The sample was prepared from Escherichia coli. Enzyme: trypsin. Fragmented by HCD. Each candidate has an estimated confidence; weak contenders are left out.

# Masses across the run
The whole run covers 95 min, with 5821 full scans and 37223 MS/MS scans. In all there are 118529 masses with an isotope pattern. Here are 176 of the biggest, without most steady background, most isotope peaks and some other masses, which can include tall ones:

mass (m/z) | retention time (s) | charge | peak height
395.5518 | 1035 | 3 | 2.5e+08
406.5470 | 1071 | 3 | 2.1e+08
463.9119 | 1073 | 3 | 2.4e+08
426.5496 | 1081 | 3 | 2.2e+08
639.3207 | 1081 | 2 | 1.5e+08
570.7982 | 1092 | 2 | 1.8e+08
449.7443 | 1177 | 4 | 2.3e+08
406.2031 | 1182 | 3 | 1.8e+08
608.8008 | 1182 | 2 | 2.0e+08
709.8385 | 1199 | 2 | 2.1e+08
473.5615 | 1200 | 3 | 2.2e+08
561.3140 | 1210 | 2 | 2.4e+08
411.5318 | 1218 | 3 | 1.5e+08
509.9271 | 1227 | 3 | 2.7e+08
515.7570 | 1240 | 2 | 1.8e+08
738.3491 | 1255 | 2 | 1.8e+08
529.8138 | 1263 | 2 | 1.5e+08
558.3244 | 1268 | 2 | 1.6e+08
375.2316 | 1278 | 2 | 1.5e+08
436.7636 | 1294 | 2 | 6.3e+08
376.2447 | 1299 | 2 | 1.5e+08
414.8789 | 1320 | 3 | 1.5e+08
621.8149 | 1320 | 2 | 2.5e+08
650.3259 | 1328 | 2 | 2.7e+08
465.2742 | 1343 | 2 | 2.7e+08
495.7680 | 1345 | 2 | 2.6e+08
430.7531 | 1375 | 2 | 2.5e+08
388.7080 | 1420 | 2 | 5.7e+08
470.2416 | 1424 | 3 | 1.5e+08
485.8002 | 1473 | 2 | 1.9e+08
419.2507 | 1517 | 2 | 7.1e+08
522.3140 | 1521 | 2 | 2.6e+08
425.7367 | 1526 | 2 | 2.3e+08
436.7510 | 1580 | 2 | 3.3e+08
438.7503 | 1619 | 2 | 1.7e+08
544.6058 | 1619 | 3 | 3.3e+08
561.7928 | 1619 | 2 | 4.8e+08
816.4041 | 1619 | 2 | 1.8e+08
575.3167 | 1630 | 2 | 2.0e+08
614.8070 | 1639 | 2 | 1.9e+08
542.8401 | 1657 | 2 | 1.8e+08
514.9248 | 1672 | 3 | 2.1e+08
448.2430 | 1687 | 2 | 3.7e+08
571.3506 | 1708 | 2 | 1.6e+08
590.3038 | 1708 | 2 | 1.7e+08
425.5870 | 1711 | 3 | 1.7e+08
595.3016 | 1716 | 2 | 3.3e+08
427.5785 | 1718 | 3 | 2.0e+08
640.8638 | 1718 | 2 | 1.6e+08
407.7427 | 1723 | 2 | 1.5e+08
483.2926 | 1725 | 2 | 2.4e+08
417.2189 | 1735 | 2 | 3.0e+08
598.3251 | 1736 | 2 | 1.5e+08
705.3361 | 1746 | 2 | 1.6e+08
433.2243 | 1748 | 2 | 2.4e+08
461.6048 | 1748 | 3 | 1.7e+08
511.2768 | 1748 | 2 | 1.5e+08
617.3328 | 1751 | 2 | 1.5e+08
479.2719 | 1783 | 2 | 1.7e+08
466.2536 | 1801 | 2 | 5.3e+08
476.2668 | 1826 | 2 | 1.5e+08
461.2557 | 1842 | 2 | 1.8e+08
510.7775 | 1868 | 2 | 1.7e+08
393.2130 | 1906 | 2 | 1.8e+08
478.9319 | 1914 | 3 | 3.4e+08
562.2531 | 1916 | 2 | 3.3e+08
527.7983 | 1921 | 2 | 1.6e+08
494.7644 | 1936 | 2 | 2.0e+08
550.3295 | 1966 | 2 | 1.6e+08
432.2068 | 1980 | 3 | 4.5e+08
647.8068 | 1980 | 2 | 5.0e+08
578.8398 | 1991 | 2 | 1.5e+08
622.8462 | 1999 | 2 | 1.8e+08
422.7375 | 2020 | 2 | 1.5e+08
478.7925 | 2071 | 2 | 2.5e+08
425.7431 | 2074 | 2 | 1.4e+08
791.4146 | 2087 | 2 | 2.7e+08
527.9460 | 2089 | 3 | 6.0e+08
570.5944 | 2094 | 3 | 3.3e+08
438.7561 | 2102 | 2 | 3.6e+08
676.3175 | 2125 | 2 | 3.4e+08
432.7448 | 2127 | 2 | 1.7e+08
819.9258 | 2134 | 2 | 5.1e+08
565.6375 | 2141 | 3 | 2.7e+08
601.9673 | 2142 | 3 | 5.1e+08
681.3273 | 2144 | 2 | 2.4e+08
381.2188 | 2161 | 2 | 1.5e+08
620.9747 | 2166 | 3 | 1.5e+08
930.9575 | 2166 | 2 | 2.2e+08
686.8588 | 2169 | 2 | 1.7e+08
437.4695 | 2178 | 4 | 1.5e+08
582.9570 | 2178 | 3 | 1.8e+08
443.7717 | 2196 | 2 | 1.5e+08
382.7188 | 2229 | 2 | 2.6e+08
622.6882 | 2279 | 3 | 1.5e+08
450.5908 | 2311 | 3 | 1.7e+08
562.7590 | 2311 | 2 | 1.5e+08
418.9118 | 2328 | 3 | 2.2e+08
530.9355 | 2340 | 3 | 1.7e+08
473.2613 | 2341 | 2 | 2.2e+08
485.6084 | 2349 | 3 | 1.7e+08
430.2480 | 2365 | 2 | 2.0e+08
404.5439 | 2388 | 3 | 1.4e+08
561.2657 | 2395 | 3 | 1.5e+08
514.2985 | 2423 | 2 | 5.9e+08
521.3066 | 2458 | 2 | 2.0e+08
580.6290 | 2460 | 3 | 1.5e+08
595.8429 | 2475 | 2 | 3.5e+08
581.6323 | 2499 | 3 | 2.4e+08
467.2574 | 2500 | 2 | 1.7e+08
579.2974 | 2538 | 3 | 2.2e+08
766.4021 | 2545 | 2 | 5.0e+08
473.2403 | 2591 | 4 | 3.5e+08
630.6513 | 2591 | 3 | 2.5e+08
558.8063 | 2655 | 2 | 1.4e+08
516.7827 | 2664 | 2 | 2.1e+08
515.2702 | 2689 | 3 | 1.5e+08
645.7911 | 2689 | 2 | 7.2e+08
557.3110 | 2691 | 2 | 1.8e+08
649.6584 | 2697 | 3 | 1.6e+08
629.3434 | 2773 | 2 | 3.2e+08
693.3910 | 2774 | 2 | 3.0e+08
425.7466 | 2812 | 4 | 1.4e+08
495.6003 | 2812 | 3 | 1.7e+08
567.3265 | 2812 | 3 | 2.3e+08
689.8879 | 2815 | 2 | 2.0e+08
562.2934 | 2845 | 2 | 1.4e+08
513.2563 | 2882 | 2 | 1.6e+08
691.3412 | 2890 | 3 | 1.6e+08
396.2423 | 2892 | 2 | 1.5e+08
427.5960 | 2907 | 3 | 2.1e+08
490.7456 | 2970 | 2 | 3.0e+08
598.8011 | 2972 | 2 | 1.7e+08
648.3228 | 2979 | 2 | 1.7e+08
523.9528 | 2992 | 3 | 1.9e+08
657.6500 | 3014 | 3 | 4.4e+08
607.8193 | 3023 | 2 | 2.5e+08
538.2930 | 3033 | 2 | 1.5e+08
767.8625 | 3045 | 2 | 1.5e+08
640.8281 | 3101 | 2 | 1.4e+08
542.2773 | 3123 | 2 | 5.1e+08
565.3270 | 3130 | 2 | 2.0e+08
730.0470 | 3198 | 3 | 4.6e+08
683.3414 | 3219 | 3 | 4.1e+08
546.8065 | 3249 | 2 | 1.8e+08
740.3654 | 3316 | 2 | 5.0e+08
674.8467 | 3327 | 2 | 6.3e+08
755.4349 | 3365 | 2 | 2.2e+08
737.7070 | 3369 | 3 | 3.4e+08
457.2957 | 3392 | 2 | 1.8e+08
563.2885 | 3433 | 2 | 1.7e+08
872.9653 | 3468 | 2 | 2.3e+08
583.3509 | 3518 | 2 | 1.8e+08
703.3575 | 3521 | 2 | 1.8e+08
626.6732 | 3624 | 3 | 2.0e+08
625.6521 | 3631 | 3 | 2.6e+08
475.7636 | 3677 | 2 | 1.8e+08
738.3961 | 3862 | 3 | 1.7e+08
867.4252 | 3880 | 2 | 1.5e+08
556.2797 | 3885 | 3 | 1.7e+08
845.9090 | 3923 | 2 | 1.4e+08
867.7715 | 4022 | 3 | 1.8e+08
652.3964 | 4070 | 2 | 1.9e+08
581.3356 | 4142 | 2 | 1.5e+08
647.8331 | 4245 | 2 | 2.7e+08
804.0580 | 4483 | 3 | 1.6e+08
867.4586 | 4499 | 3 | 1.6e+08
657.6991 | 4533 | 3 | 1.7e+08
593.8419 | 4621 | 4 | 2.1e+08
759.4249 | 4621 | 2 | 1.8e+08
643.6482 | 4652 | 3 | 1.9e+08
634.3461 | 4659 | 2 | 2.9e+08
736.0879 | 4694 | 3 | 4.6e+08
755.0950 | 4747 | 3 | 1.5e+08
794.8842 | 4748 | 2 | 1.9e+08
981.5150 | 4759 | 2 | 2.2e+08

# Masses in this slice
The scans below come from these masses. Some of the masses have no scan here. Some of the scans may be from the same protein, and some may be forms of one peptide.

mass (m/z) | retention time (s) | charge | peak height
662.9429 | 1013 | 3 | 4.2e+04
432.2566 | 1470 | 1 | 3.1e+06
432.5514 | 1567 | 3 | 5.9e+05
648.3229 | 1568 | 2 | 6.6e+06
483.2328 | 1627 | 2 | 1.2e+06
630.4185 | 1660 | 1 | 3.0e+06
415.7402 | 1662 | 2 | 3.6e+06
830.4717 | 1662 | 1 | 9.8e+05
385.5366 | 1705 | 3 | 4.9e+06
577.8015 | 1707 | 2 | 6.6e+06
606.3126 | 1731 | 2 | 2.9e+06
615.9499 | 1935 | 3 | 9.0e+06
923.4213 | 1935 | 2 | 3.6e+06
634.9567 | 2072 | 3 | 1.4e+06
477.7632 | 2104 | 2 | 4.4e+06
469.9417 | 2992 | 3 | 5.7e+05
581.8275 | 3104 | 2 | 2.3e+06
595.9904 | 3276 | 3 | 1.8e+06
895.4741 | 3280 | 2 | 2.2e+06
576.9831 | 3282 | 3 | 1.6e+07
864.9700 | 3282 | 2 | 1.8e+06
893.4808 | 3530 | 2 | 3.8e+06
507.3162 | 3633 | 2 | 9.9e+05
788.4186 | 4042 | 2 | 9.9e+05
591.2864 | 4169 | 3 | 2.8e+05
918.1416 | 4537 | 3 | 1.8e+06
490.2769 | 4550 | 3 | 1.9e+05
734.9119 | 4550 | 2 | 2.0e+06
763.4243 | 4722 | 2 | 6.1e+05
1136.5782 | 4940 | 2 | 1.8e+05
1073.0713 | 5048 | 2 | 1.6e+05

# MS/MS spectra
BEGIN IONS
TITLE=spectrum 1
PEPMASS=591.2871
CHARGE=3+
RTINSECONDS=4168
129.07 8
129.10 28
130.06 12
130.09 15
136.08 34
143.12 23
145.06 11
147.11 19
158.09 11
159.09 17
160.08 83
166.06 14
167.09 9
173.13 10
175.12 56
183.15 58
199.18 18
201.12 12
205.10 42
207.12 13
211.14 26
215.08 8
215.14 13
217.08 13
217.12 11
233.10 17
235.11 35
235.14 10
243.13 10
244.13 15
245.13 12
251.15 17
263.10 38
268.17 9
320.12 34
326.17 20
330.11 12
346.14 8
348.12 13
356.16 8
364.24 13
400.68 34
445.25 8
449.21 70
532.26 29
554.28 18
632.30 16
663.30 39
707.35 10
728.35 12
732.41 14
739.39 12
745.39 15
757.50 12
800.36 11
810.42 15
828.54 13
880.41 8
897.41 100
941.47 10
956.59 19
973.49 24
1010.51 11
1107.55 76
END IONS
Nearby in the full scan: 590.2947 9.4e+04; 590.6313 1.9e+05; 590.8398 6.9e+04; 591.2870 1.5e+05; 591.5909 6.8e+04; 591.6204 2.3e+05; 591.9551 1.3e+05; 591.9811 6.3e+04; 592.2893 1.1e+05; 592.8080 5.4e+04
Ions assigned: y1 175.12, y4 532.26, y5 663.30, y6 800.36, y6 2+ 400.68, y7 897.41, y7 2+ 449.21, y9 1107.55, y9 2+ 554.28, b2 233.10, b3 348.12, y1-NH3 158.09, b2-H2O 215.08, b3-H2O 330.11, a2 205.10, a3 320.12, internal LP-CO 183.15, internal LP 211.14, internal TD 217.08, internal DF-CO 235.11, internal DF 263.10, internal GLP 268.17, internal PLPH 445.25, immonium W 159.09
Shortlist:
#1 MTDFGLPLPHMGWNR (secure)
Source protein: Imidazole glycerol phosphate synthase subunit HisH (hisH, P58237)

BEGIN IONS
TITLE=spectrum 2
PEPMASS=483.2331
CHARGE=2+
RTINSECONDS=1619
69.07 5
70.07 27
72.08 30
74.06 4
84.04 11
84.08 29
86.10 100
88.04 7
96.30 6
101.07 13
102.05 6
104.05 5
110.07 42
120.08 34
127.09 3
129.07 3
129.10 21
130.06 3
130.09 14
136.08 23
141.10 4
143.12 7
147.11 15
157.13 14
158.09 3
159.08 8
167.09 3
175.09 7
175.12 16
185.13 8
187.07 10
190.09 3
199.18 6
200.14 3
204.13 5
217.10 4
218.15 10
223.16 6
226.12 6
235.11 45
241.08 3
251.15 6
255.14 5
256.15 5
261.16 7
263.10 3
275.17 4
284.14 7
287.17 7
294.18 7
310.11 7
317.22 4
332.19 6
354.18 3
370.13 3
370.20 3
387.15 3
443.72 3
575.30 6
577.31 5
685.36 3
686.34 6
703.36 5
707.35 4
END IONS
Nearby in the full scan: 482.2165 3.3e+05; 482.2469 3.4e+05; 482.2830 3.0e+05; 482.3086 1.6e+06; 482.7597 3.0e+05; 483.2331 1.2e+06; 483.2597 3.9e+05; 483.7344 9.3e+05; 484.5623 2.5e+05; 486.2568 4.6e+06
Ions assigned: y1 147.11, y2 218.15, y3 317.22, y5 575.30, y6 703.36, b2 263.10, y1-H2O 129.10, y1-NH3 130.09, y2-H2O 200.14, y6-NH3 686.34, a1 88.04, a2 235.11, immonium V 72.08, immonium E-H2O 84.04, immonium K-NH3 84.08, immonium Q 101.07, immonium E 102.05, immonium F 120.08
Shortlist:
#1 DFQEEVAK (secure)
Source protein: Formate dehydrogenase-O iron-sulfur subunit (fdoH, P0AAJ5)

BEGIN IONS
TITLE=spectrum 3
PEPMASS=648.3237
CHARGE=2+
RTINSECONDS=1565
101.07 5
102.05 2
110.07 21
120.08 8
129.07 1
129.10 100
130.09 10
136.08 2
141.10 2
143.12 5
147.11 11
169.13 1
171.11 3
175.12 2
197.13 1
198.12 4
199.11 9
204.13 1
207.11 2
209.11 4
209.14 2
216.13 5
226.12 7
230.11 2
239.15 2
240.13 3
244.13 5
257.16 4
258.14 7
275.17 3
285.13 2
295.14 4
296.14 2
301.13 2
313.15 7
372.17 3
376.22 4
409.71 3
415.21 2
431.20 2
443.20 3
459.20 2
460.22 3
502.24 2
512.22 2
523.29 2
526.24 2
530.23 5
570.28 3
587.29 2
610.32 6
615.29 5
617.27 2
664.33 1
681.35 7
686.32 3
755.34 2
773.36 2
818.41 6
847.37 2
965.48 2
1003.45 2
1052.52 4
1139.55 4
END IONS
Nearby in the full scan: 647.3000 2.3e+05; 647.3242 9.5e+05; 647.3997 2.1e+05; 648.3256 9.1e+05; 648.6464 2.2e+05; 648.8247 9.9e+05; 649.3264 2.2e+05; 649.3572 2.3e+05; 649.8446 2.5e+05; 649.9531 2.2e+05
Ions assigned: y1 147.11, y2 275.17, y3 376.22, y4 523.29, y5 610.32, y6 681.35, y7 818.41, y7 2+ 409.71, y8 965.48, y9 1052.52, y10 1139.55, y10 2+ 570.28, b2 244.13, b5 615.29, b6 686.32, b7 773.36, y1-NH3 130.09, y2-H2O 257.16, y2-NH3 258.14, y6-NH3 664.33, b2-H2O 226.12, b3-H2O 313.15, b4-H2O 460.22, b7-H2O 755.34, b9-H2O 2+ 502.24, a1 129.10, a2 216.13, a5 587.29, internal TQ 230.11, internal HAS 296.14, internal SFH 372.17, internal SFHA 443.20, internal SSFH 459.20, immonium Q 101.07, immonium H 110.07, immonium F 120.08
Shortlist:
#1 (+57.02)-VSSFHASFTQK (probable)
Source protein: Outer-membrane lipoprotein carrier protein (lolA, P61318)

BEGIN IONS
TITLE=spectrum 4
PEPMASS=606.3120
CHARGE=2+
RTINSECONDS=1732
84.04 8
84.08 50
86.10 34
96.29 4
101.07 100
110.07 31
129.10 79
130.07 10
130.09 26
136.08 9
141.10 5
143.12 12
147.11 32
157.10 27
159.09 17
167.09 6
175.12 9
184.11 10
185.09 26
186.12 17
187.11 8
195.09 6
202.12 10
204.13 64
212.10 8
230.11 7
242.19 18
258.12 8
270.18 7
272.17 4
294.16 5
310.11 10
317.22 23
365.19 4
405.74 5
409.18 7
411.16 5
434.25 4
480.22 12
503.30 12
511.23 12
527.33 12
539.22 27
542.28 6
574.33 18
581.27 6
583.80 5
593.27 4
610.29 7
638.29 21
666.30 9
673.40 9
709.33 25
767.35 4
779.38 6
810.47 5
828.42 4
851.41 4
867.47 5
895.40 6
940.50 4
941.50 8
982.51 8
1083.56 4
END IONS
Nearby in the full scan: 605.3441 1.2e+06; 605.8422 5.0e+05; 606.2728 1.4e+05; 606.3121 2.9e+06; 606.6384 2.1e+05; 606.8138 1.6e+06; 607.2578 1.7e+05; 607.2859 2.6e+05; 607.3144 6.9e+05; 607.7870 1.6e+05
Ions assigned: y1 147.11, y2 204.13, y3 317.22, y4 503.30, y5 574.33, y6 673.40, y7 810.47, y7 2+ 405.74, y8 2+ 434.25, y9 982.51, y10 1083.56, y10 2+ 542.28, b2 230.11, b5 539.22, b6 638.29, b7 709.33, b8 895.40, y1-H2O 129.10, y1-NH3 130.09, y2-H2O 186.12, y2-NH3 187.11, b2-H2O 212.10, a1 101.07, a2 202.12, a5 511.23, a6 610.29, internal GH-CO 167.09, internal GH 195.09, internal AW 258.12, internal GHV 294.16, internal DGH 310.11, internal GHVA 365.19, internal DGHV 409.18, internal TDGH 411.16, immonium K-NH3 84.08, immonium L/I 86.10, immonium H 110.07, immonium W 159.09
Shortlist:
#1 (+57.02)-ATDGHVAWLGK (probable)
Source protein: Oligopeptide transport ATP-binding protein OppF (oppF, P77737)

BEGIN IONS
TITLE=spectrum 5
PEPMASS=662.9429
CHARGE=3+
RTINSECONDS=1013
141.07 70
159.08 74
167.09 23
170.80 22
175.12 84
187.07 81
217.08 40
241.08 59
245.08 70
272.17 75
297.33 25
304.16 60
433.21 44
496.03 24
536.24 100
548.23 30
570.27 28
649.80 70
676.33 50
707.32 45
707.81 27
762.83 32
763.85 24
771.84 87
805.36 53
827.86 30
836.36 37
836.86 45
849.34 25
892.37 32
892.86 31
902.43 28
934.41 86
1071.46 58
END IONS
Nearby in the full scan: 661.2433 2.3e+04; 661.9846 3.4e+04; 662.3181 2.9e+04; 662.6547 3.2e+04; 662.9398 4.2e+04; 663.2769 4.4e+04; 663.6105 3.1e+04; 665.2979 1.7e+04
Ions assigned: y1 175.12, y2 304.16, y3 433.21, y4 548.23, y5 676.33, y6 805.36, y7 934.41, y8 1071.46, y8 2+ 536.24, y10 2+ 649.80, y11 2+ 707.32, y12 2+ 771.84, y13 2+ 836.36, b2 187.07, y12-H2O 2+ 762.83, y14-NH3 2+ 892.37, a2 159.08, internal DE-CO 217.08, internal DE 245.08, y13 2+ M+1 836.86
Shortlist:
#1 ADEEEN(+0.98)NLHEEKDEER (probable)
Source protein: Formate dehydrogenase-O iron-sulfur subunit (fdoH, P0AAJ5)

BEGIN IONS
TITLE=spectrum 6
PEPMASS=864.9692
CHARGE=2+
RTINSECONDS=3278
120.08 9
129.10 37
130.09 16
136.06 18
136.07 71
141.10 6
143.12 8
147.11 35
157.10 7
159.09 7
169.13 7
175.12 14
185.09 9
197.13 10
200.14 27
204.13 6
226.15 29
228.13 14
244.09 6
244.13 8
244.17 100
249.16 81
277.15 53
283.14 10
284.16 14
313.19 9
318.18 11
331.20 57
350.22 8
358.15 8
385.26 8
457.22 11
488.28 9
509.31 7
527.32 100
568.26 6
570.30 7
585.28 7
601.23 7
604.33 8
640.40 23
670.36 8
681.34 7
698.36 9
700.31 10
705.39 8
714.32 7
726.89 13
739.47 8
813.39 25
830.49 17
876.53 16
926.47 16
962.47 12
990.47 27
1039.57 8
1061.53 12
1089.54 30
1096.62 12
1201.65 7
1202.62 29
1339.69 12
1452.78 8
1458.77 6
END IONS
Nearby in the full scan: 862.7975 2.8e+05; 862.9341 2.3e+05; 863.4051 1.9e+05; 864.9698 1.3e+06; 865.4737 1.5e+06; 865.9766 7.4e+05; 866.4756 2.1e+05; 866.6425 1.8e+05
Ions assigned: y1 147.11, y2 244.17, y3 331.20, y5 527.32, y6 640.40, y7 739.47, y8 876.53, y10 1096.62, y12 1339.69, y12 2+ 670.36, y13 1452.78, y13 2+ 726.89, b2 277.15, b8 990.47, b9 1089.54, b10 1202.62, y1-H2O 129.10, y1-NH3 130.09, y2-H2O 226.15, y3-H2O 313.19, y5-H2O 509.31, y11-NH3 2+ 604.33, a2 249.16, a8 962.47, internal SP-CO 157.10, internal PV-CO 169.13, internal SP 185.09, internal PV 197.13, internal DQ 244.09, internal PVS 284.16, internal HVI 350.22, internal GYHV 457.22, immonium Y 136.07
Shortlist:
#1 YLLDQGYHVIPVSPK (secure)
Source protein: CoA-binding domain-containing protein (Z1317, A0A9Q6Z9N9)

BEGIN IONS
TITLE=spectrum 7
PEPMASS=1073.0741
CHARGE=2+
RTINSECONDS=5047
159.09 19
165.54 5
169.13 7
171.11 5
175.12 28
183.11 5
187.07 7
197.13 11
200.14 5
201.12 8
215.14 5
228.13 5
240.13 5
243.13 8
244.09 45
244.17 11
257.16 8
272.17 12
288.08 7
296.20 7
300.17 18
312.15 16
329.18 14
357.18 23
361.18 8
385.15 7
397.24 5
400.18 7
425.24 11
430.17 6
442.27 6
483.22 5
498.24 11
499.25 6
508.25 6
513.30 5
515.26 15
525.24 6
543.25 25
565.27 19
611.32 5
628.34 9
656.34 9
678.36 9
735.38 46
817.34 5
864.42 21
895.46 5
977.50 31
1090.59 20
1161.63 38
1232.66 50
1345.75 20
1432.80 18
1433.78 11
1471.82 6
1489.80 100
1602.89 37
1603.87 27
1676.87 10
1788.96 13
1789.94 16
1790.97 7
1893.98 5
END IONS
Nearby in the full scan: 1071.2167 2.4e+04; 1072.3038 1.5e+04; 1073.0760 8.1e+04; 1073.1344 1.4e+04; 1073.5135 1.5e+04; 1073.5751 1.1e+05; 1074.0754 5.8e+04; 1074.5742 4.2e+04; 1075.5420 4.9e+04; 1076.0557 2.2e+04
Ions assigned: y1 175.12, y3 361.18, y4 508.25, y5 565.27, y6 678.36, y7 735.38, y8 864.42, y9 977.50, y10 1090.59, y11 1161.63, y12 1232.66, y13 1345.75, y15 1489.80, y16 1602.89, y17 1788.96, b3 244.09, b4 357.18, b5 543.25, b6 656.34, b5-H2O 525.24, b9-H2O 895.46, a4 329.18, a5 515.26, a6 628.34, internal LG 171.11, internal SL-H2O 183.11, internal GE 187.07, internal SL 201.12, internal EI-CO 215.14, internal GLG 228.13, internal EI 243.13, immonium W 159.09
Shortlist:
#1 GGEIWLGSLAALLEGLGFGER (secure)
Source protein: Transcriptional repressor PaaX (paaX, P76086)

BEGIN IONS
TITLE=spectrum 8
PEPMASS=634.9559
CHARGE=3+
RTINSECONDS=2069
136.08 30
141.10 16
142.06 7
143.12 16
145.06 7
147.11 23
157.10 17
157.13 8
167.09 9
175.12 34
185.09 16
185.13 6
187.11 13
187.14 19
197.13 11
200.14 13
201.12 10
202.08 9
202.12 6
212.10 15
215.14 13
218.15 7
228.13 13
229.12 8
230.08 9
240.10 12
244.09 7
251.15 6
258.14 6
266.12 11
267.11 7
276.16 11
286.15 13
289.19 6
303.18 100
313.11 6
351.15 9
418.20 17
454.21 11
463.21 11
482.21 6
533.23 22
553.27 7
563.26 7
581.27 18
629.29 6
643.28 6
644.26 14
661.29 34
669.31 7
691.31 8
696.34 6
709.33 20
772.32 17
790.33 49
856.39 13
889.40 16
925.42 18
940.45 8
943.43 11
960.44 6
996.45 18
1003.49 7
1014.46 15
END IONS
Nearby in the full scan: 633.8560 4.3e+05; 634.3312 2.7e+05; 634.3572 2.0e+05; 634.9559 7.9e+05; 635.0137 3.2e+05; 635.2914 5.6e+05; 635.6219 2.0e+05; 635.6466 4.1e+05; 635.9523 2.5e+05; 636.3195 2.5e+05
Ions assigned: y1 175.12, y2 303.18, y3 418.20, y4 533.23, y5 661.29, y6 790.33, y7 889.40, y8 960.44, b2 230.08, b5 581.27, b6 709.33, b7 856.39, b8 943.43, b9 1014.46, y2-NH3 286.15, y5-H2O 643.28, y5-NH3 644.26, y6-H2O 772.32, b3-H2O 313.11, b5-H2O 563.26, b6-H2O 691.31, b8-H2O 925.42, b8-H2O 2+ 463.21, b9-H2O 996.45, a1 145.06, a2 202.08, internal TI-CO 187.14, internal TI-H2O 197.13, internal VE-CO 201.12, internal TI 215.14, internal VE 229.12, internal QD 244.09, internal IH 251.15, internal SAV 258.14, internal HQ 266.12
Shortlist:
#1 (+57.02)-DGTIHQFSAVEQDDQR (favoured)
Source protein: Outer-membrane lipoprotein carrier protein (lolA, P61318), if the peptide is right

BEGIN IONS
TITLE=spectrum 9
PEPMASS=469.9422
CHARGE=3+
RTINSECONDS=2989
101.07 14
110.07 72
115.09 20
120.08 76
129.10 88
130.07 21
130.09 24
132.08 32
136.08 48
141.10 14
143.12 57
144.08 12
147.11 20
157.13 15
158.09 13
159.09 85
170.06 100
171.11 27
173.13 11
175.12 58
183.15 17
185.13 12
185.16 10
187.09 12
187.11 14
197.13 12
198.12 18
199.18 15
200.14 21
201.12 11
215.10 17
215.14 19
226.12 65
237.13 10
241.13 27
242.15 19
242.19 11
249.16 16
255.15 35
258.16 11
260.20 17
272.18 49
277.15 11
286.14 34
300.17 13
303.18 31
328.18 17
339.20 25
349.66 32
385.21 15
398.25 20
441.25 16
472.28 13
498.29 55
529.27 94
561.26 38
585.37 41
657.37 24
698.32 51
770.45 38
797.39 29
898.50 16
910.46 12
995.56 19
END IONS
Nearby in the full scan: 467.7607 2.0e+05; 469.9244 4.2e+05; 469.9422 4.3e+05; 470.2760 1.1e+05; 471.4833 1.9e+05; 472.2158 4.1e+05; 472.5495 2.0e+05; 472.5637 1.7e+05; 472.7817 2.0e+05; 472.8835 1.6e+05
Ions assigned: y1 175.12, y2 303.18, y4 529.27, y5 657.37, y6 770.45, y7 898.50, y8 995.56, y8 2+ 498.29, b2 300.17, y1-NH3 158.09, y7-NH3 2+ 441.25, a2 272.18, internal LPQ 339.20, immonium Q 101.07, immonium W 159.09
Shortlist:
#1 WLLPQLKPEQR (secure)
Source protein: Uncharacterized ABC transporter permease YbbP (ybbP, P77504)

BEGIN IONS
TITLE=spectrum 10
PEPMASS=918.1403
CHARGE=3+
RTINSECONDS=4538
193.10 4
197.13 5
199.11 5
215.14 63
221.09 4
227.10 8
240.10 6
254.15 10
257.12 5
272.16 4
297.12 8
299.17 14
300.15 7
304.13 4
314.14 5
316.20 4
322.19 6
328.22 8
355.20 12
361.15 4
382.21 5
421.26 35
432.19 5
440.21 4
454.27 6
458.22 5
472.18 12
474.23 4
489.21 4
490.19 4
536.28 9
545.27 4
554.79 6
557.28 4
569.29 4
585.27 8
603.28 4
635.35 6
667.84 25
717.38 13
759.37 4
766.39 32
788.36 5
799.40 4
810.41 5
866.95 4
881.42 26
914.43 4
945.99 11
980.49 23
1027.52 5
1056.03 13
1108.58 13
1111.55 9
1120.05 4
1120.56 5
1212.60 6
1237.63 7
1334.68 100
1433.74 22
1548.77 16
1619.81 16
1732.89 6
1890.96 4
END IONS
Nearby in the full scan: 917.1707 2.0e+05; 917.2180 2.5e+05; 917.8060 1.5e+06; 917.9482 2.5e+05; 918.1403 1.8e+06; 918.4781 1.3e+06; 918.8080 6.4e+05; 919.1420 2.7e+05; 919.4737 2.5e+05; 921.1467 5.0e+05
Ions assigned: y2 322.19, y3 421.26, y4 536.28, y5 635.35, y6 766.39, y7 881.42, y8 980.49, y9 1108.58, y9 2+ 554.79, y10 1237.63, y11 1334.68, y11 2+ 667.84, y12 1433.74, y12 2+ 717.38, y13 1548.77, y14 1619.81, y14 2+ 810.41, y15 1732.89, y15 2+ 866.95, y17 1890.96, y17 2+ 945.99, y18 2+ 1027.52, y19 2+ 1056.03, y20 2+ 1120.05, y22 2+ 1212.60, b2 215.14, b3 328.22, y20-NH3 2+ 1111.55, b2-H2O 197.13, internal GY-CO 193.10, internal PE-CO 199.11, internal GY 221.09, internal PE 227.10, internal GTL-H2O 254.15, internal QQ 257.12, internal GTL 272.16, internal LGQ 299.17, internal GQQ 314.14, internal PEK 355.20, internal VPEK 454.27, internal PEKVD 569.29, y20 2+ M+1 1120.56
Shortlist:
#1 TLLGQQGYGTLADVPEKVDMVDVFR picked at isotope +1 (secure)
Source protein: CoA-binding domain-containing protein (Z1317, A0A9Q6Z9N9)

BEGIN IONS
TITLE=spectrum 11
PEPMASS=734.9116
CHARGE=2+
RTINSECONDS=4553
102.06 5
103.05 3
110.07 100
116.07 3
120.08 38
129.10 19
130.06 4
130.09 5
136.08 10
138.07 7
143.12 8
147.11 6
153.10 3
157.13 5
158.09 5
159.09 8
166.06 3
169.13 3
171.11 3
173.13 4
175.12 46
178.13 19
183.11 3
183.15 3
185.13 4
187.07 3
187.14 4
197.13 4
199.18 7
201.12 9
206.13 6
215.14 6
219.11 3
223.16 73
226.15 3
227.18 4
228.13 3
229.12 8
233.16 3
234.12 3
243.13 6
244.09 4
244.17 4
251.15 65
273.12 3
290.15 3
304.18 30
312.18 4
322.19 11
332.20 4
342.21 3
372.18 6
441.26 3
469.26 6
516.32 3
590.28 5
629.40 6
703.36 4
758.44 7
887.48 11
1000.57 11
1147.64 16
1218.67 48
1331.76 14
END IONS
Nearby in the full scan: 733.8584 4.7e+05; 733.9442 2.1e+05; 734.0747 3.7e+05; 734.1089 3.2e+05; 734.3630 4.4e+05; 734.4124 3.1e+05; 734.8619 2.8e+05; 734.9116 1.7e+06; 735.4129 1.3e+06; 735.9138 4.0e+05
Ions assigned: y1 175.12, y2 290.15, y4 516.32, y5 629.40, y6 758.44, y7 887.48, y8 1000.57, y9 1147.64, y10 1218.67, y11 1331.76, b2 251.15, b3 322.19, b4 469.26, y1-NH3 158.09, y2-NH3 273.12, b3-H2O 304.18, a2 223.16, a4 441.26, internal LA-CO 157.13, internal LA 185.13, internal IL-CO 199.18, internal LD-CO 201.12, internal IE-CO 215.14, internal AF 219.11, internal IL 227.18, internal LD 229.12, internal IE 243.13, internal LAF 332.20, internal IEE 372.18, immonium E 102.06, immonium H 110.07, immonium F 120.08
Shortlist:
#1 HLAFIEEILLDR (secure)
Source protein: Pyruvate dehydrogenase complex repressor (pdhR, P0ACM1)

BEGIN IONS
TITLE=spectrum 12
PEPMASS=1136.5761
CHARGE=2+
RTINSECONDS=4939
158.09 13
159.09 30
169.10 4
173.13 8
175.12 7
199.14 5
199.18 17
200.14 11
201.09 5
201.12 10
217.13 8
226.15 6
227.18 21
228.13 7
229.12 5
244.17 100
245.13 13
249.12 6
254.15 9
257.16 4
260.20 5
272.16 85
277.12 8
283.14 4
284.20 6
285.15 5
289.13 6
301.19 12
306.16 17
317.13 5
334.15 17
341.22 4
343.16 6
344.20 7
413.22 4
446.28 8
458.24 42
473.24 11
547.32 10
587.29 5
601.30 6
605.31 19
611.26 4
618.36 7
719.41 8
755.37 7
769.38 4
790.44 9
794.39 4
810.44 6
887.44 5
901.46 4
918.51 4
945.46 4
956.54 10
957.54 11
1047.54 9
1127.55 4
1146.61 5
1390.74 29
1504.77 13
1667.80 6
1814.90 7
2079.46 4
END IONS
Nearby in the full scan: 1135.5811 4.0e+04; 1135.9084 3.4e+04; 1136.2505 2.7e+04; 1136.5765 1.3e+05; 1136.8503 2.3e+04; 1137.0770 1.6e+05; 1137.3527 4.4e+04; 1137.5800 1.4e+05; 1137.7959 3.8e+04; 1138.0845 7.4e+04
Ions assigned: y2 260.20, y3 446.28, y4 547.32, y5 618.36, y6 719.41, y7 790.44, y8 918.51, y9 1047.54, y10 1146.61, y12 1390.74, y13 1504.77, y15 1814.90, b2 272.16, b3 458.24, b4 605.31, b2-H2O 254.15, b4-H2O 587.29, a2 244.17, internal VE-CO 201.12, internal PF-CO 217.13, internal VE 229.12, internal PF 245.13, internal WF-CO 306.16, internal WF 334.15, internal PFV 344.20, internal PFVE 473.24, internal PFVEQ 601.30, internal WFYN 611.26, immonium W 159.09
Shortlist:
#1 (+57.02)-TLWFYNPFVEQATATWLK (favoured)
Source protein: Outer-membrane lipoprotein carrier protein (lolA, P61318), if the peptide is right

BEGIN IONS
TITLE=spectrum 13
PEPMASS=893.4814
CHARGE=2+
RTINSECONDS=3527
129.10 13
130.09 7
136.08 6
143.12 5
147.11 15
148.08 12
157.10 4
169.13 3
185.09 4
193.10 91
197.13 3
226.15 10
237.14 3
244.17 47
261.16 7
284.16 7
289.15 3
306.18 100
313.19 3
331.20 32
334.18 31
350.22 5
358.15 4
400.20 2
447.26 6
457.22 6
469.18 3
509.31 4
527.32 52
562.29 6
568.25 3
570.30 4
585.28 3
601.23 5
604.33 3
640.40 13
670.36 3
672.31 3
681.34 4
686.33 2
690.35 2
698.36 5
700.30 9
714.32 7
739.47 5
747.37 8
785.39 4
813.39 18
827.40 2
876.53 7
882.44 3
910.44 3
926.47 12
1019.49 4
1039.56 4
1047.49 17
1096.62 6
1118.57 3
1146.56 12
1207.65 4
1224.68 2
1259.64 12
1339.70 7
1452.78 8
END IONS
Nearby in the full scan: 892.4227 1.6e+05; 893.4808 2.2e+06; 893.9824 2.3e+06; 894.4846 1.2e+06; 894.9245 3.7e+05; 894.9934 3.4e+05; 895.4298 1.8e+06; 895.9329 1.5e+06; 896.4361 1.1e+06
Relative to scan 6, this peptide measures about 57.02 Da heavier. The peaks in common include that scan's y5, y6, y7, y8, y10, y12, y12 2+ and y13. Moved by the same mass: scan 6's b2 to 334.18, b8 to 1047.49, b9 to 1146.56, b10 to 1259.64.
Ions assigned: y1 147.11, y2 244.17, y3 331.20, y5 527.32, y6 640.40, y7 739.47, y8 876.53, y10 1096.62, y11 1224.68, y12 1339.70, y12 2+ 670.36, y13 1452.78, b2 334.18, b3 447.26, b4 562.29, b5 690.35, b6 747.37, b7 910.44, b8 1047.49, b9 1146.56, b10 1259.64, y1-H2O 129.10, y1-NH3 130.09, y2-H2O 226.15, y3-H2O 313.19, y5-H2O 509.31, y11-NH3 1207.65, y11-NH3 2+ 604.33, a1 193.10, a2 306.18, a7 882.44, a8 1019.49, a9 1118.57, internal SP-CO 157.10, internal PV-CO 169.13, internal SP 185.09, internal PV 197.13, internal HV 237.14, internal PVS 284.16, internal HVI 350.22, internal GYH 358.15, internal YHV 400.20, internal GYHV 457.22, immonium Y 136.08
Shortlist:
#1 (+57.02)-YLLDQGYHVIPVSPK (favoured)
Source protein: CoA-binding domain-containing protein (Z1317, A0A9Q6Z9N9), if the peptide is right

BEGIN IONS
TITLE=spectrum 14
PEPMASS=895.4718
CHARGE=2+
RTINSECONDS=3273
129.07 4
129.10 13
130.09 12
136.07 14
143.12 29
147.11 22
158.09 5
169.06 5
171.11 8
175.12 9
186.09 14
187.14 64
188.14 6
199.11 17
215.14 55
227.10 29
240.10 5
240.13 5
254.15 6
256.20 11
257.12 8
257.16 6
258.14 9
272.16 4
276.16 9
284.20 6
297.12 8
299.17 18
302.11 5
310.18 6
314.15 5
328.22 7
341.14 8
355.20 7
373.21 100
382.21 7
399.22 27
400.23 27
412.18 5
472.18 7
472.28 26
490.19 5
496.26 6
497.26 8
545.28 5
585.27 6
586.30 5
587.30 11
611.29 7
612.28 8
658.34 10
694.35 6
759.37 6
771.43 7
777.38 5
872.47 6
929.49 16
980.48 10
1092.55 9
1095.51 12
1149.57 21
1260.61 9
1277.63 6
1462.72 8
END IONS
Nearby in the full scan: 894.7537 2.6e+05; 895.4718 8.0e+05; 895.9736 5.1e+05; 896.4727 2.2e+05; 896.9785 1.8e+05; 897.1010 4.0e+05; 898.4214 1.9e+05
Ions assigned: y1 147.11, y2 276.16, y3 373.21, y4 472.28, y5 587.30, y6 658.34, y7 771.43, y8 872.47, y9 929.49, y10 1092.55, y11 1149.57, y12 1277.63, y14 1462.72, b2 215.14, b3 328.22, y1-H2O 129.10, y1-NH3 130.09, y2-H2O 258.14, y3-H2O 355.20, y12-NH3 1260.61, y13-H2O 2+ 694.35, a2 187.14, internal LG-CO 143.12, internal GQ-CO 158.09, internal LG 171.11, internal GQ 186.09, internal PE-CO 199.11, internal PE 227.10, internal GTL-H2O 254.15, internal QQ 257.12, internal GTL 272.16, internal LLG 284.20, internal LGQ 299.17, internal GQQ 314.15, internal LADV 399.22, immonium Y 136.07
Shortlist:
#1 TLLGQQGYGTLADVPEK (secure)
Source protein: CoA-binding domain-containing protein (Z1317, A0A9Q6Z9N9)

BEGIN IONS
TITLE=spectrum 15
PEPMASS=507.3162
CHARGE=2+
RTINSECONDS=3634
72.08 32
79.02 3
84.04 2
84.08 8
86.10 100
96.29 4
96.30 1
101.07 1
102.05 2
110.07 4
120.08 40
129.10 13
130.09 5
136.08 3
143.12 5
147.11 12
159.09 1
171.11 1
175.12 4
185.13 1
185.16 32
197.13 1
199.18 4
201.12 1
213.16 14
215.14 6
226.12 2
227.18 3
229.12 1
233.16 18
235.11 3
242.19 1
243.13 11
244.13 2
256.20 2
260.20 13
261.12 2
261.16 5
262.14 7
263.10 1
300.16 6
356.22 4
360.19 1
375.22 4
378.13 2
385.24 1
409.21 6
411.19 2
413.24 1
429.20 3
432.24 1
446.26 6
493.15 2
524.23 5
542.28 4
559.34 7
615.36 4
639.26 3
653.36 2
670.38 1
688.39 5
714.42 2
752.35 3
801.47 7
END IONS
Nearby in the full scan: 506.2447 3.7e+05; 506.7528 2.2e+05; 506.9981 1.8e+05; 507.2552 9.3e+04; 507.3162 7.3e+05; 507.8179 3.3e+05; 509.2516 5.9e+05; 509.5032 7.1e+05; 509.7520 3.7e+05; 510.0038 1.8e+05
Ions assigned: y1 147.11, y2 260.20, y3 375.22, y4 446.26, y5 559.34, y6 688.39, y7 801.47, b2 213.16, y1-H2O 129.10, y1-NH3 130.09, y2-H2O 242.19, y6-H2O 670.38, a2 185.16, internal IA 185.13, internal LL-CO 199.18, internal DL-CO 201.12, internal LE-CO 215.14, internal LL 227.18, internal DL 229.12, internal LE 243.13, internal IAD 300.16, internal LLE 356.22, internal IADL 413.24, internal EIAD 429.20, immonium V 72.08, immonium E-H2O 84.04, immonium K-NH3 84.08, immonium L/I 86.10, immonium E 102.05
Shortlist:
#1 VLLEIADLK (secure)
Source protein: Oligopeptide transport ATP-binding protein OppF (oppF, P77737)

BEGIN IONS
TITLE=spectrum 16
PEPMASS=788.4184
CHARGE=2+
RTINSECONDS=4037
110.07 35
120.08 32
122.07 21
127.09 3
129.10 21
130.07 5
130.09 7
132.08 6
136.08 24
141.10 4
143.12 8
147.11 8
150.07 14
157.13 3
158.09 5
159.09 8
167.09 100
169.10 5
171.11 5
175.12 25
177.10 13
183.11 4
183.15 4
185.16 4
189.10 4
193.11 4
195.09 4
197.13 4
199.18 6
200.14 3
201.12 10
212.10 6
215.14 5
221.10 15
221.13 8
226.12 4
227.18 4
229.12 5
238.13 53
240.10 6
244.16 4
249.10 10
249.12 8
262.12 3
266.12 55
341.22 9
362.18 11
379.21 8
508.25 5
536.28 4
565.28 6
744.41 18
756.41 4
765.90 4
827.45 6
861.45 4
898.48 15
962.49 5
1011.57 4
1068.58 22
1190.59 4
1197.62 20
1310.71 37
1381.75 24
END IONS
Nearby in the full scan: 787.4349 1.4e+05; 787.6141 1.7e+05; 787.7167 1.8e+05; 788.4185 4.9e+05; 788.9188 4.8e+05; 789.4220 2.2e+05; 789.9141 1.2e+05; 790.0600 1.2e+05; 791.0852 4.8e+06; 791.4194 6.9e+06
Ions assigned: y1 175.12, y6 756.41, y7 827.45, y8 898.48, y9 1011.57, y10 1068.58, y11 1197.62, y12 1310.71, y13 1381.75, b2 266.12, b3 379.21, b4 508.25, b5 565.28, y1-NH3 158.09, a1 167.09, a2 238.13, internal GI-CO 143.12, internal GI 171.11, immonium H 110.07, immonium Y 136.08
Shortlist:
#1 H(+57.02)ALEGIAAYYAALR (uncertain)
#2 (+57.02)-HALEGIAAYYAALR (outside chance)
The site of the modification is ambiguous.
Source protein: Pyruvate dehydrogenase complex repressor (pdhR, P0ACM1)

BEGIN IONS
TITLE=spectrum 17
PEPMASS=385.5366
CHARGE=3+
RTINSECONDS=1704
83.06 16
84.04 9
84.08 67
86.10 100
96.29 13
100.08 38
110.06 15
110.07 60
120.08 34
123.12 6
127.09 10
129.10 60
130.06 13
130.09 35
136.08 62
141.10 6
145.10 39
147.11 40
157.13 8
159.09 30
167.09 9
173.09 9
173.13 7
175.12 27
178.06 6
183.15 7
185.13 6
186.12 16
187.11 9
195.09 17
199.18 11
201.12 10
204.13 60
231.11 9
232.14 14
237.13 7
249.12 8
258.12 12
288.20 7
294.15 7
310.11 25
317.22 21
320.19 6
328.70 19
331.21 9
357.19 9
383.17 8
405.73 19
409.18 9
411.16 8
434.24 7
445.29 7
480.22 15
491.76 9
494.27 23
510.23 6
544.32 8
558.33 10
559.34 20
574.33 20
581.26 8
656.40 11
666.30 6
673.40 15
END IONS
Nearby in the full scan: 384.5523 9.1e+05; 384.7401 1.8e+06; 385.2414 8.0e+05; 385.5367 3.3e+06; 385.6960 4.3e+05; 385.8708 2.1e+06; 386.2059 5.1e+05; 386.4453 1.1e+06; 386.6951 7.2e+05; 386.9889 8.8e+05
Against scan 4, the neutral mass is about 57.02 Da lighter. Shared peaks include scan 4's y1, y2, y3, y5, y6, y7 2+ and y8 2+. Shifted by that mass: scan 4's b2 to 173.09, b6 to 581.26.
Ions assigned: y1 147.11, y2 204.13, y3 317.22, y5 574.33, y6 673.40, y7 2+ 405.73, y8 2+ 434.24, y9 2+ 491.76, b2 173.09, b6 581.26, y1-H2O 129.10, y1-NH3 130.09, y2-H2O 186.12, y2-NH3 187.11, a2 145.10, internal GH-CO 167.09, internal GH 195.09, internal HV 237.13, internal AW 258.12, internal GHV 294.15, internal DGH 310.11, internal VAW 357.19, internal DGHV 409.18, internal TDGH 411.16, immonium K-NH3 84.08, immonium L/I 86.10, immonium H 110.07, immonium W 159.09
Shortlist:
#1 ATDGHVAWLGK (secure)
Source protein: Oligopeptide transport ATP-binding protein OppF (oppF, P77737)

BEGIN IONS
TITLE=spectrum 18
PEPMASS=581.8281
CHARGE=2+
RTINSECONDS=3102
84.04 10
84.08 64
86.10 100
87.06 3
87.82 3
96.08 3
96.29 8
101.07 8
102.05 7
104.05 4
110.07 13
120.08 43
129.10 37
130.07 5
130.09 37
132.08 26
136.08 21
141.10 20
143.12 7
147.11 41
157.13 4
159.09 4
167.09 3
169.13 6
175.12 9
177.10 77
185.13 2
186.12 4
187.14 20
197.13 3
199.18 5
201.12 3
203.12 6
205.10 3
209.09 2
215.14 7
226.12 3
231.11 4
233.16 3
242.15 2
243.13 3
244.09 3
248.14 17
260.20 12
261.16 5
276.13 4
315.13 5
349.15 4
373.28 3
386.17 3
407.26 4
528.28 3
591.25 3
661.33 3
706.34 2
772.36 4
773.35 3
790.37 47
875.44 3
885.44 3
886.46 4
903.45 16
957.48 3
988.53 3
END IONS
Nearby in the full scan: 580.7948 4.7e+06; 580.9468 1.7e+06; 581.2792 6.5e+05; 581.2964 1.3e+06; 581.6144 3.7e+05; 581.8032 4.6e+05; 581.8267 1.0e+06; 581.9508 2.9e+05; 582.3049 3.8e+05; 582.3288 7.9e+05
Ions assigned: y1 147.11, y2 260.20, y3 373.28, b4 528.28, b6 790.37, b7 903.45, y1-H2O 129.10, y1-NH3 130.09, b6-H2O 772.36, b6-NH3 773.35, b7-H2O 885.44, a1 102.05, internal EL-CO 215.14, internal EL 243.13, immonium E-H2O 84.04, immonium K-NH3 84.08, immonium L/I 86.10, immonium F 120.08
Shortlist:
#1 ERELFDLIK (secure)
Source protein: Imidazole glycerol phosphate synthase subunit HisH (hisH, P58237)

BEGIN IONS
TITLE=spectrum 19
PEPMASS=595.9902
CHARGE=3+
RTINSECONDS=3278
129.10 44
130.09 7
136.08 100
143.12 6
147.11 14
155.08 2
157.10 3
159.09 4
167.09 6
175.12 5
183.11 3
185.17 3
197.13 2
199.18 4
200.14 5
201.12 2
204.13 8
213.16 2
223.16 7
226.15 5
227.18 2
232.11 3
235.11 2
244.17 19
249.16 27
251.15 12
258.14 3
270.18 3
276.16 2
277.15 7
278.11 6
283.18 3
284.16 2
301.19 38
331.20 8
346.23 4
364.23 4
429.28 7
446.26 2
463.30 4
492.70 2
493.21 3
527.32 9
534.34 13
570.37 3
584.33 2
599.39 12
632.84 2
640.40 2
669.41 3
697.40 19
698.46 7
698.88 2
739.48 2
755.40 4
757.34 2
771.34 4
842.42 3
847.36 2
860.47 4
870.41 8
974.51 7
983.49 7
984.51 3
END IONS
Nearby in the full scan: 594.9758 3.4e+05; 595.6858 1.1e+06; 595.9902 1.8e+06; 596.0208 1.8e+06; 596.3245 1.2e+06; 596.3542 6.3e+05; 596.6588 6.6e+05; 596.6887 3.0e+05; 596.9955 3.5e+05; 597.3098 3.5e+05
Relative to scan 6, the neutral mass is about 57.02 Da heavier. Recurring here: that scan's b2, y1, y2, y3, y5 and y6. Shifted by that mass, divided by the ion's charge: scan 6's y13 2+ to 755.40.
Ions assigned: y1 147.11, y2 244.17, y3 331.20, y5 527.32, y6 640.40, y13 2+ 755.40, b2 277.15, y1-H2O 129.10, y1-NH3 130.09, y2-H2O 226.15, y3-H2O 2+ 157.10, a2 249.16, internal PVS 284.16, immonium Y 136.08
Shortlist:
#1 YLLDQGYH(+57.02)VIPVSPK (uncertain)
#2 YLLD(+57.02)QGYHVIPVSPK (outside chance)
The site of the modification is ambiguous.
Source protein: CoA-binding domain-containing protein (Z1317, A0A9Q6Z9N9), if the peptide is right

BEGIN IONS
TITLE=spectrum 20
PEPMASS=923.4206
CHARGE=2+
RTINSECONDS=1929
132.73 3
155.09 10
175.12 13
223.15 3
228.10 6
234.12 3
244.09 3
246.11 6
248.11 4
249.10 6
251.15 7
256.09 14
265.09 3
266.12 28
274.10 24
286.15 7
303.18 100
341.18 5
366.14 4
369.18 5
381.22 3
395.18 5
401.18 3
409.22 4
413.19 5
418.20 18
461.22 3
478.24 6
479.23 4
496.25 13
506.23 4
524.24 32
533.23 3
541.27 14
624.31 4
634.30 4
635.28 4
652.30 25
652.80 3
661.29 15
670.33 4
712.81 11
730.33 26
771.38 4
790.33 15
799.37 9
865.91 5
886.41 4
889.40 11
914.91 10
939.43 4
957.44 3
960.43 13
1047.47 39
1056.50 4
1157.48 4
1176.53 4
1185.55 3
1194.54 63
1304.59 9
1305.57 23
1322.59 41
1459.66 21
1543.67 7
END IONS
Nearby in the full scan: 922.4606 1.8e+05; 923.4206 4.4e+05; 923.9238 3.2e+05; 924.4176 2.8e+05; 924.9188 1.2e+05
Ions assigned: y1 175.12, y2 303.18, y3 418.20, y4 533.23, y5 661.29, y6 790.33, y7 889.40, y8 960.43, y9 1047.47, y10 1194.54, y11 1322.59, y12 1459.66, y12 2+ 730.33, y15 2+ 865.91, b3 274.10, b5 524.24, b6 652.30, b7 799.37, b8 886.41, b9 957.44, b9 2+ 479.23, b10 1056.50, b11 1185.55, b14 1543.67, y2-NH3 286.15, y3-NH3 401.18, y10-H2O 1176.53, y11-H2O 1304.59, y11-NH3 1305.57, y11-H2O 2+ 652.80, b3-H2O 256.09, b4-H2O 369.18, b5-H2O 506.23, b6-H2O 634.30, b6-NH3 635.28, b9-H2O 939.43, a3 246.11, a5 496.25, a6 624.31, a7 771.38, precursor-NH3 2+ 914.91, internal IH-CO 223.15, internal QD 244.09, internal IH 251.15, internal HQ 266.12, internal GTIH 409.22, internal HQF 413.19
Shortlist:
#1 DGTIHQFSAVEQDDQR (secure)
Source protein: Outer-membrane lipoprotein carrier protein (lolA, P61318)

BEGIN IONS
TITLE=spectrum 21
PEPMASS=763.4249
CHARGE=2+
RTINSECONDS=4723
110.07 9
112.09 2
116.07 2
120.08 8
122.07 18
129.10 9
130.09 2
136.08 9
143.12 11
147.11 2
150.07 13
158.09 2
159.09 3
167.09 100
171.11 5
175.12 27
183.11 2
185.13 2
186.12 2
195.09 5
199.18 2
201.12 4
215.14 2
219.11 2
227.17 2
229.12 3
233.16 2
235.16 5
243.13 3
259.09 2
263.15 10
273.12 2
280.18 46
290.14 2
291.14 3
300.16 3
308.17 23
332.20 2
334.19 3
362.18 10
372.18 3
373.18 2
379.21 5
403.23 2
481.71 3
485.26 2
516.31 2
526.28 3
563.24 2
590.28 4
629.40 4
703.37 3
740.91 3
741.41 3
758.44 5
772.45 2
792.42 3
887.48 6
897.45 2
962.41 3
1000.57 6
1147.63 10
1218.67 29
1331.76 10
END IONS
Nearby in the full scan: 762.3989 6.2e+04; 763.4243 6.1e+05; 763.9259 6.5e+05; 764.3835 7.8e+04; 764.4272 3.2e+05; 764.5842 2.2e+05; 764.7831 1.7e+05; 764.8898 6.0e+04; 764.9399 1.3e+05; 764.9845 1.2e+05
Relative to scan 11, this peptide measures about 57.03 Da heavier. Shared peaks include that scan's y4, y5, y6, y7, y8, y9, y10 and y11. Shifted by that mass: scan 11's b2 to 308.17, b3 to 379.21, b4 to 526.28.
Ions assigned: y1 175.12, y2 290.14, y3 403.23, y4 516.31, y5 629.40, y6 758.44, y7 887.48, y8 1000.57, y9 1147.63, y10 1218.67, y11 1331.76, b1 195.09, b2 308.17, b3 379.21, b4 526.28, b7 897.45, y1-NH3 158.09, y2-NH3 273.12, y6-NH3 741.41, a1 167.09, a2 280.18, internal LA 185.13, internal IL-CO 199.18, internal LD-CO 201.12, internal IE-CO 215.14, internal AF 219.11, internal IL 227.17, internal LD 229.12, internal IE 243.13, internal EE 259.09, internal LAF 332.20, internal IEE 372.18, internal IEEI 485.26, immonium H 110.07, immonium R-NH3 112.09, immonium F 120.08
Shortlist:
#1 (+57.02)-HLAFIEEILLDR (favoured)
#2 H(+57.02)LAFIEEILLDR (outside chance)
The site of the modification is ambiguous.
Source protein: Pyruvate dehydrogenase complex repressor (pdhR, P0ACM1)

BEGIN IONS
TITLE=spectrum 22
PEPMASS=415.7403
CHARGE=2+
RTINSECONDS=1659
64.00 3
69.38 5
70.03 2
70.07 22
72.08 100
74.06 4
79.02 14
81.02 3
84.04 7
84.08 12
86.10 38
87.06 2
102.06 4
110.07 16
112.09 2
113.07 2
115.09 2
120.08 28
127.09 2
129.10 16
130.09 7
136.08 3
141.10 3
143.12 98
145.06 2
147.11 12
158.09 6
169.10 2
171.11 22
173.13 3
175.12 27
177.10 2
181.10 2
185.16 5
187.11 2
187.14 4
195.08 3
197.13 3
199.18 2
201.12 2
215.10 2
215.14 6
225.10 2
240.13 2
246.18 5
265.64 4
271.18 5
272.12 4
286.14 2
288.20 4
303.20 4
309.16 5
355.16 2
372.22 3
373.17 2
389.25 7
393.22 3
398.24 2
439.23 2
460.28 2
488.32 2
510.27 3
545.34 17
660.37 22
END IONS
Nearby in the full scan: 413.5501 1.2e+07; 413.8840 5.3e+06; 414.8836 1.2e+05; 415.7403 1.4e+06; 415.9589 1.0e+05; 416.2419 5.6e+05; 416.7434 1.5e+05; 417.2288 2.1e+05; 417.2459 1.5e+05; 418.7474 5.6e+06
Ions assigned: y1 175.12, y2 288.20, y3 389.25, y4 488.32, y5 545.34, y6 660.37, b2 171.11, b3 286.14, y1-NH3 158.09, y2-NH3 271.18, y3-NH3 372.22, a2 143.12, internal VT-CO 173.13, internal VD-CO 187.11, internal TL-CO 187.14, internal TL-H2O 197.13, internal VT 201.12, internal VD 215.10, internal TL 215.14, internal VDG 272.12, internal DGVT 373.17, immonium V 72.08, immonium T 74.06, immonium L/I 86.10, immonium R-NH3 112.09
Shortlist:
#1 AVDGVTLR (secure)
Source protein: Oligopeptide transport ATP-binding protein OppF (oppF, P77737)

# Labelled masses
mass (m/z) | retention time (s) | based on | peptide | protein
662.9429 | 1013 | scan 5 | ADEEEN(+0.98)NLHEEKDEER | fdoH
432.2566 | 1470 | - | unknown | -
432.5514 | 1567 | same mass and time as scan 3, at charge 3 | (+57.02)-VSSFHASFTQK | lolA
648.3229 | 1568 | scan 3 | (+57.02)-VSSFHASFTQK | lolA
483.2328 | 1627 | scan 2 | DFQEEVAK | fdoH
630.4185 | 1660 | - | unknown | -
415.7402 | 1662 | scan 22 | AVDGVTLR | oppF
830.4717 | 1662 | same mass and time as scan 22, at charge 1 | AVDGVTLR | oppF
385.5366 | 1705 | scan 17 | ATDGHVAWLGK | oppF
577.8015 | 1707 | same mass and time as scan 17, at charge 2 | ATDGHVAWLGK | oppF
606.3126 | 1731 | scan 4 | (+57.02)-ATDGHVAWLGK | oppF
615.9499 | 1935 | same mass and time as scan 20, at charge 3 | DGTIHQFSAVEQDDQR | lolA
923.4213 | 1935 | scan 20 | DGTIHQFSAVEQDDQR | lolA
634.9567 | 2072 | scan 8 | (+57.02)-DGTIHQFSAVEQDDQR (uncertain) | lolA, if the peptide is right
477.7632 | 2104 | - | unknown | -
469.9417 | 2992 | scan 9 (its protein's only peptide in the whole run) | WLLPQLKPEQR | ybbP (rests on one peptide)
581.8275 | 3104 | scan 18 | ERELFDLIK | hisH
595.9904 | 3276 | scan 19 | YLLDQGYH(+57.02)VIPVSPK (uncertain) | CoA-binding domain-containing protein (A0A9Q6Z9N9), if the peptide is right
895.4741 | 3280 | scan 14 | TLLGQQGYGTLADVPEK | CoA-binding domain-containing protein (A0A9Q6Z9N9)
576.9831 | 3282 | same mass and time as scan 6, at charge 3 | YLLDQGYHVIPVSPK | CoA-binding domain-containing protein (A0A9Q6Z9N9)
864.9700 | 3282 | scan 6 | YLLDQGYHVIPVSPK | CoA-binding domain-containing protein (A0A9Q6Z9N9)
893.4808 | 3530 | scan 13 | (+57.02)-YLLDQGYHVIPVSPK (uncertain) | CoA-binding domain-containing protein (A0A9Q6Z9N9), if the peptide is right
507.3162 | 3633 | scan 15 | VLLEIADLK | oppF
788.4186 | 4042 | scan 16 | H(+57.02)ALEGIAAYYAALR (site uncertain) | pdhR
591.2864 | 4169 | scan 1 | MTDFGLPLPHMGWNR | hisH
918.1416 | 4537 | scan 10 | TLLGQQGYGTLADVPEKVDMVDVFR picked at isotope +1 | CoA-binding domain-containing protein (A0A9Q6Z9N9)
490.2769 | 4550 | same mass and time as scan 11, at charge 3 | HLAFIEEILLDR | pdhR
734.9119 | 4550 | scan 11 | HLAFIEEILLDR | pdhR
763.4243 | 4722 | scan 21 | (+57.02)-HLAFIEEILLDR (site uncertain) | pdhR
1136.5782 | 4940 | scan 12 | (+57.02)-TLWFYNPFVEQATATWLK (uncertain) | lolA, if the peptide is right
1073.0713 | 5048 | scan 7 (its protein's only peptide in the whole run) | GGEIWLGSLAALLEGLGFGER | paaX (rests on one peptide)

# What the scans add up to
- Scans 1 and 18: 2 peptides of Imidazole glycerol phosphate synthase subunit HisH (hisH, P58237). These scans cover residues 59-67 and 106-120 of its 196 residues.
- Scans 2 and 5: 2 peptides of Formate dehydrogenase-O iron-sulfur subunit (fdoH, P0AAJ5). These scans cover residues 25-32 and 284-299 of its 300 residues.
- Scans 3 and 20: 2 peptides of Outer-membrane lipoprotein carrier protein (lolA, P61318). These scans cover residues 34-44 and 155-170 of its 203 residues. Scans 8 and 12 may belong here too.
- Scans 4, 15, 17 and 22: 3 peptides of Oligopeptide transport ATP-binding protein OppF (oppF, P77737). These scans cover residues 10-18, 39-46 and 76-86 of its 334 residues.
- Scans 6, 10 and 14: 3 peptides of CoA-binding domain-containing protein (Z1317, A0A9Q6Z9N9). These scans cover residues 35-49 and 54-78 of its 137 residues. Scans 13 and 19 may belong here too.
- Scans 11, 16 and 21: 2 peptides of Pyruvate dehydrogenase complex repressor (pdhR, P0ACM1). These scans cover residues 105-118 and 224-235 of its 254 residues.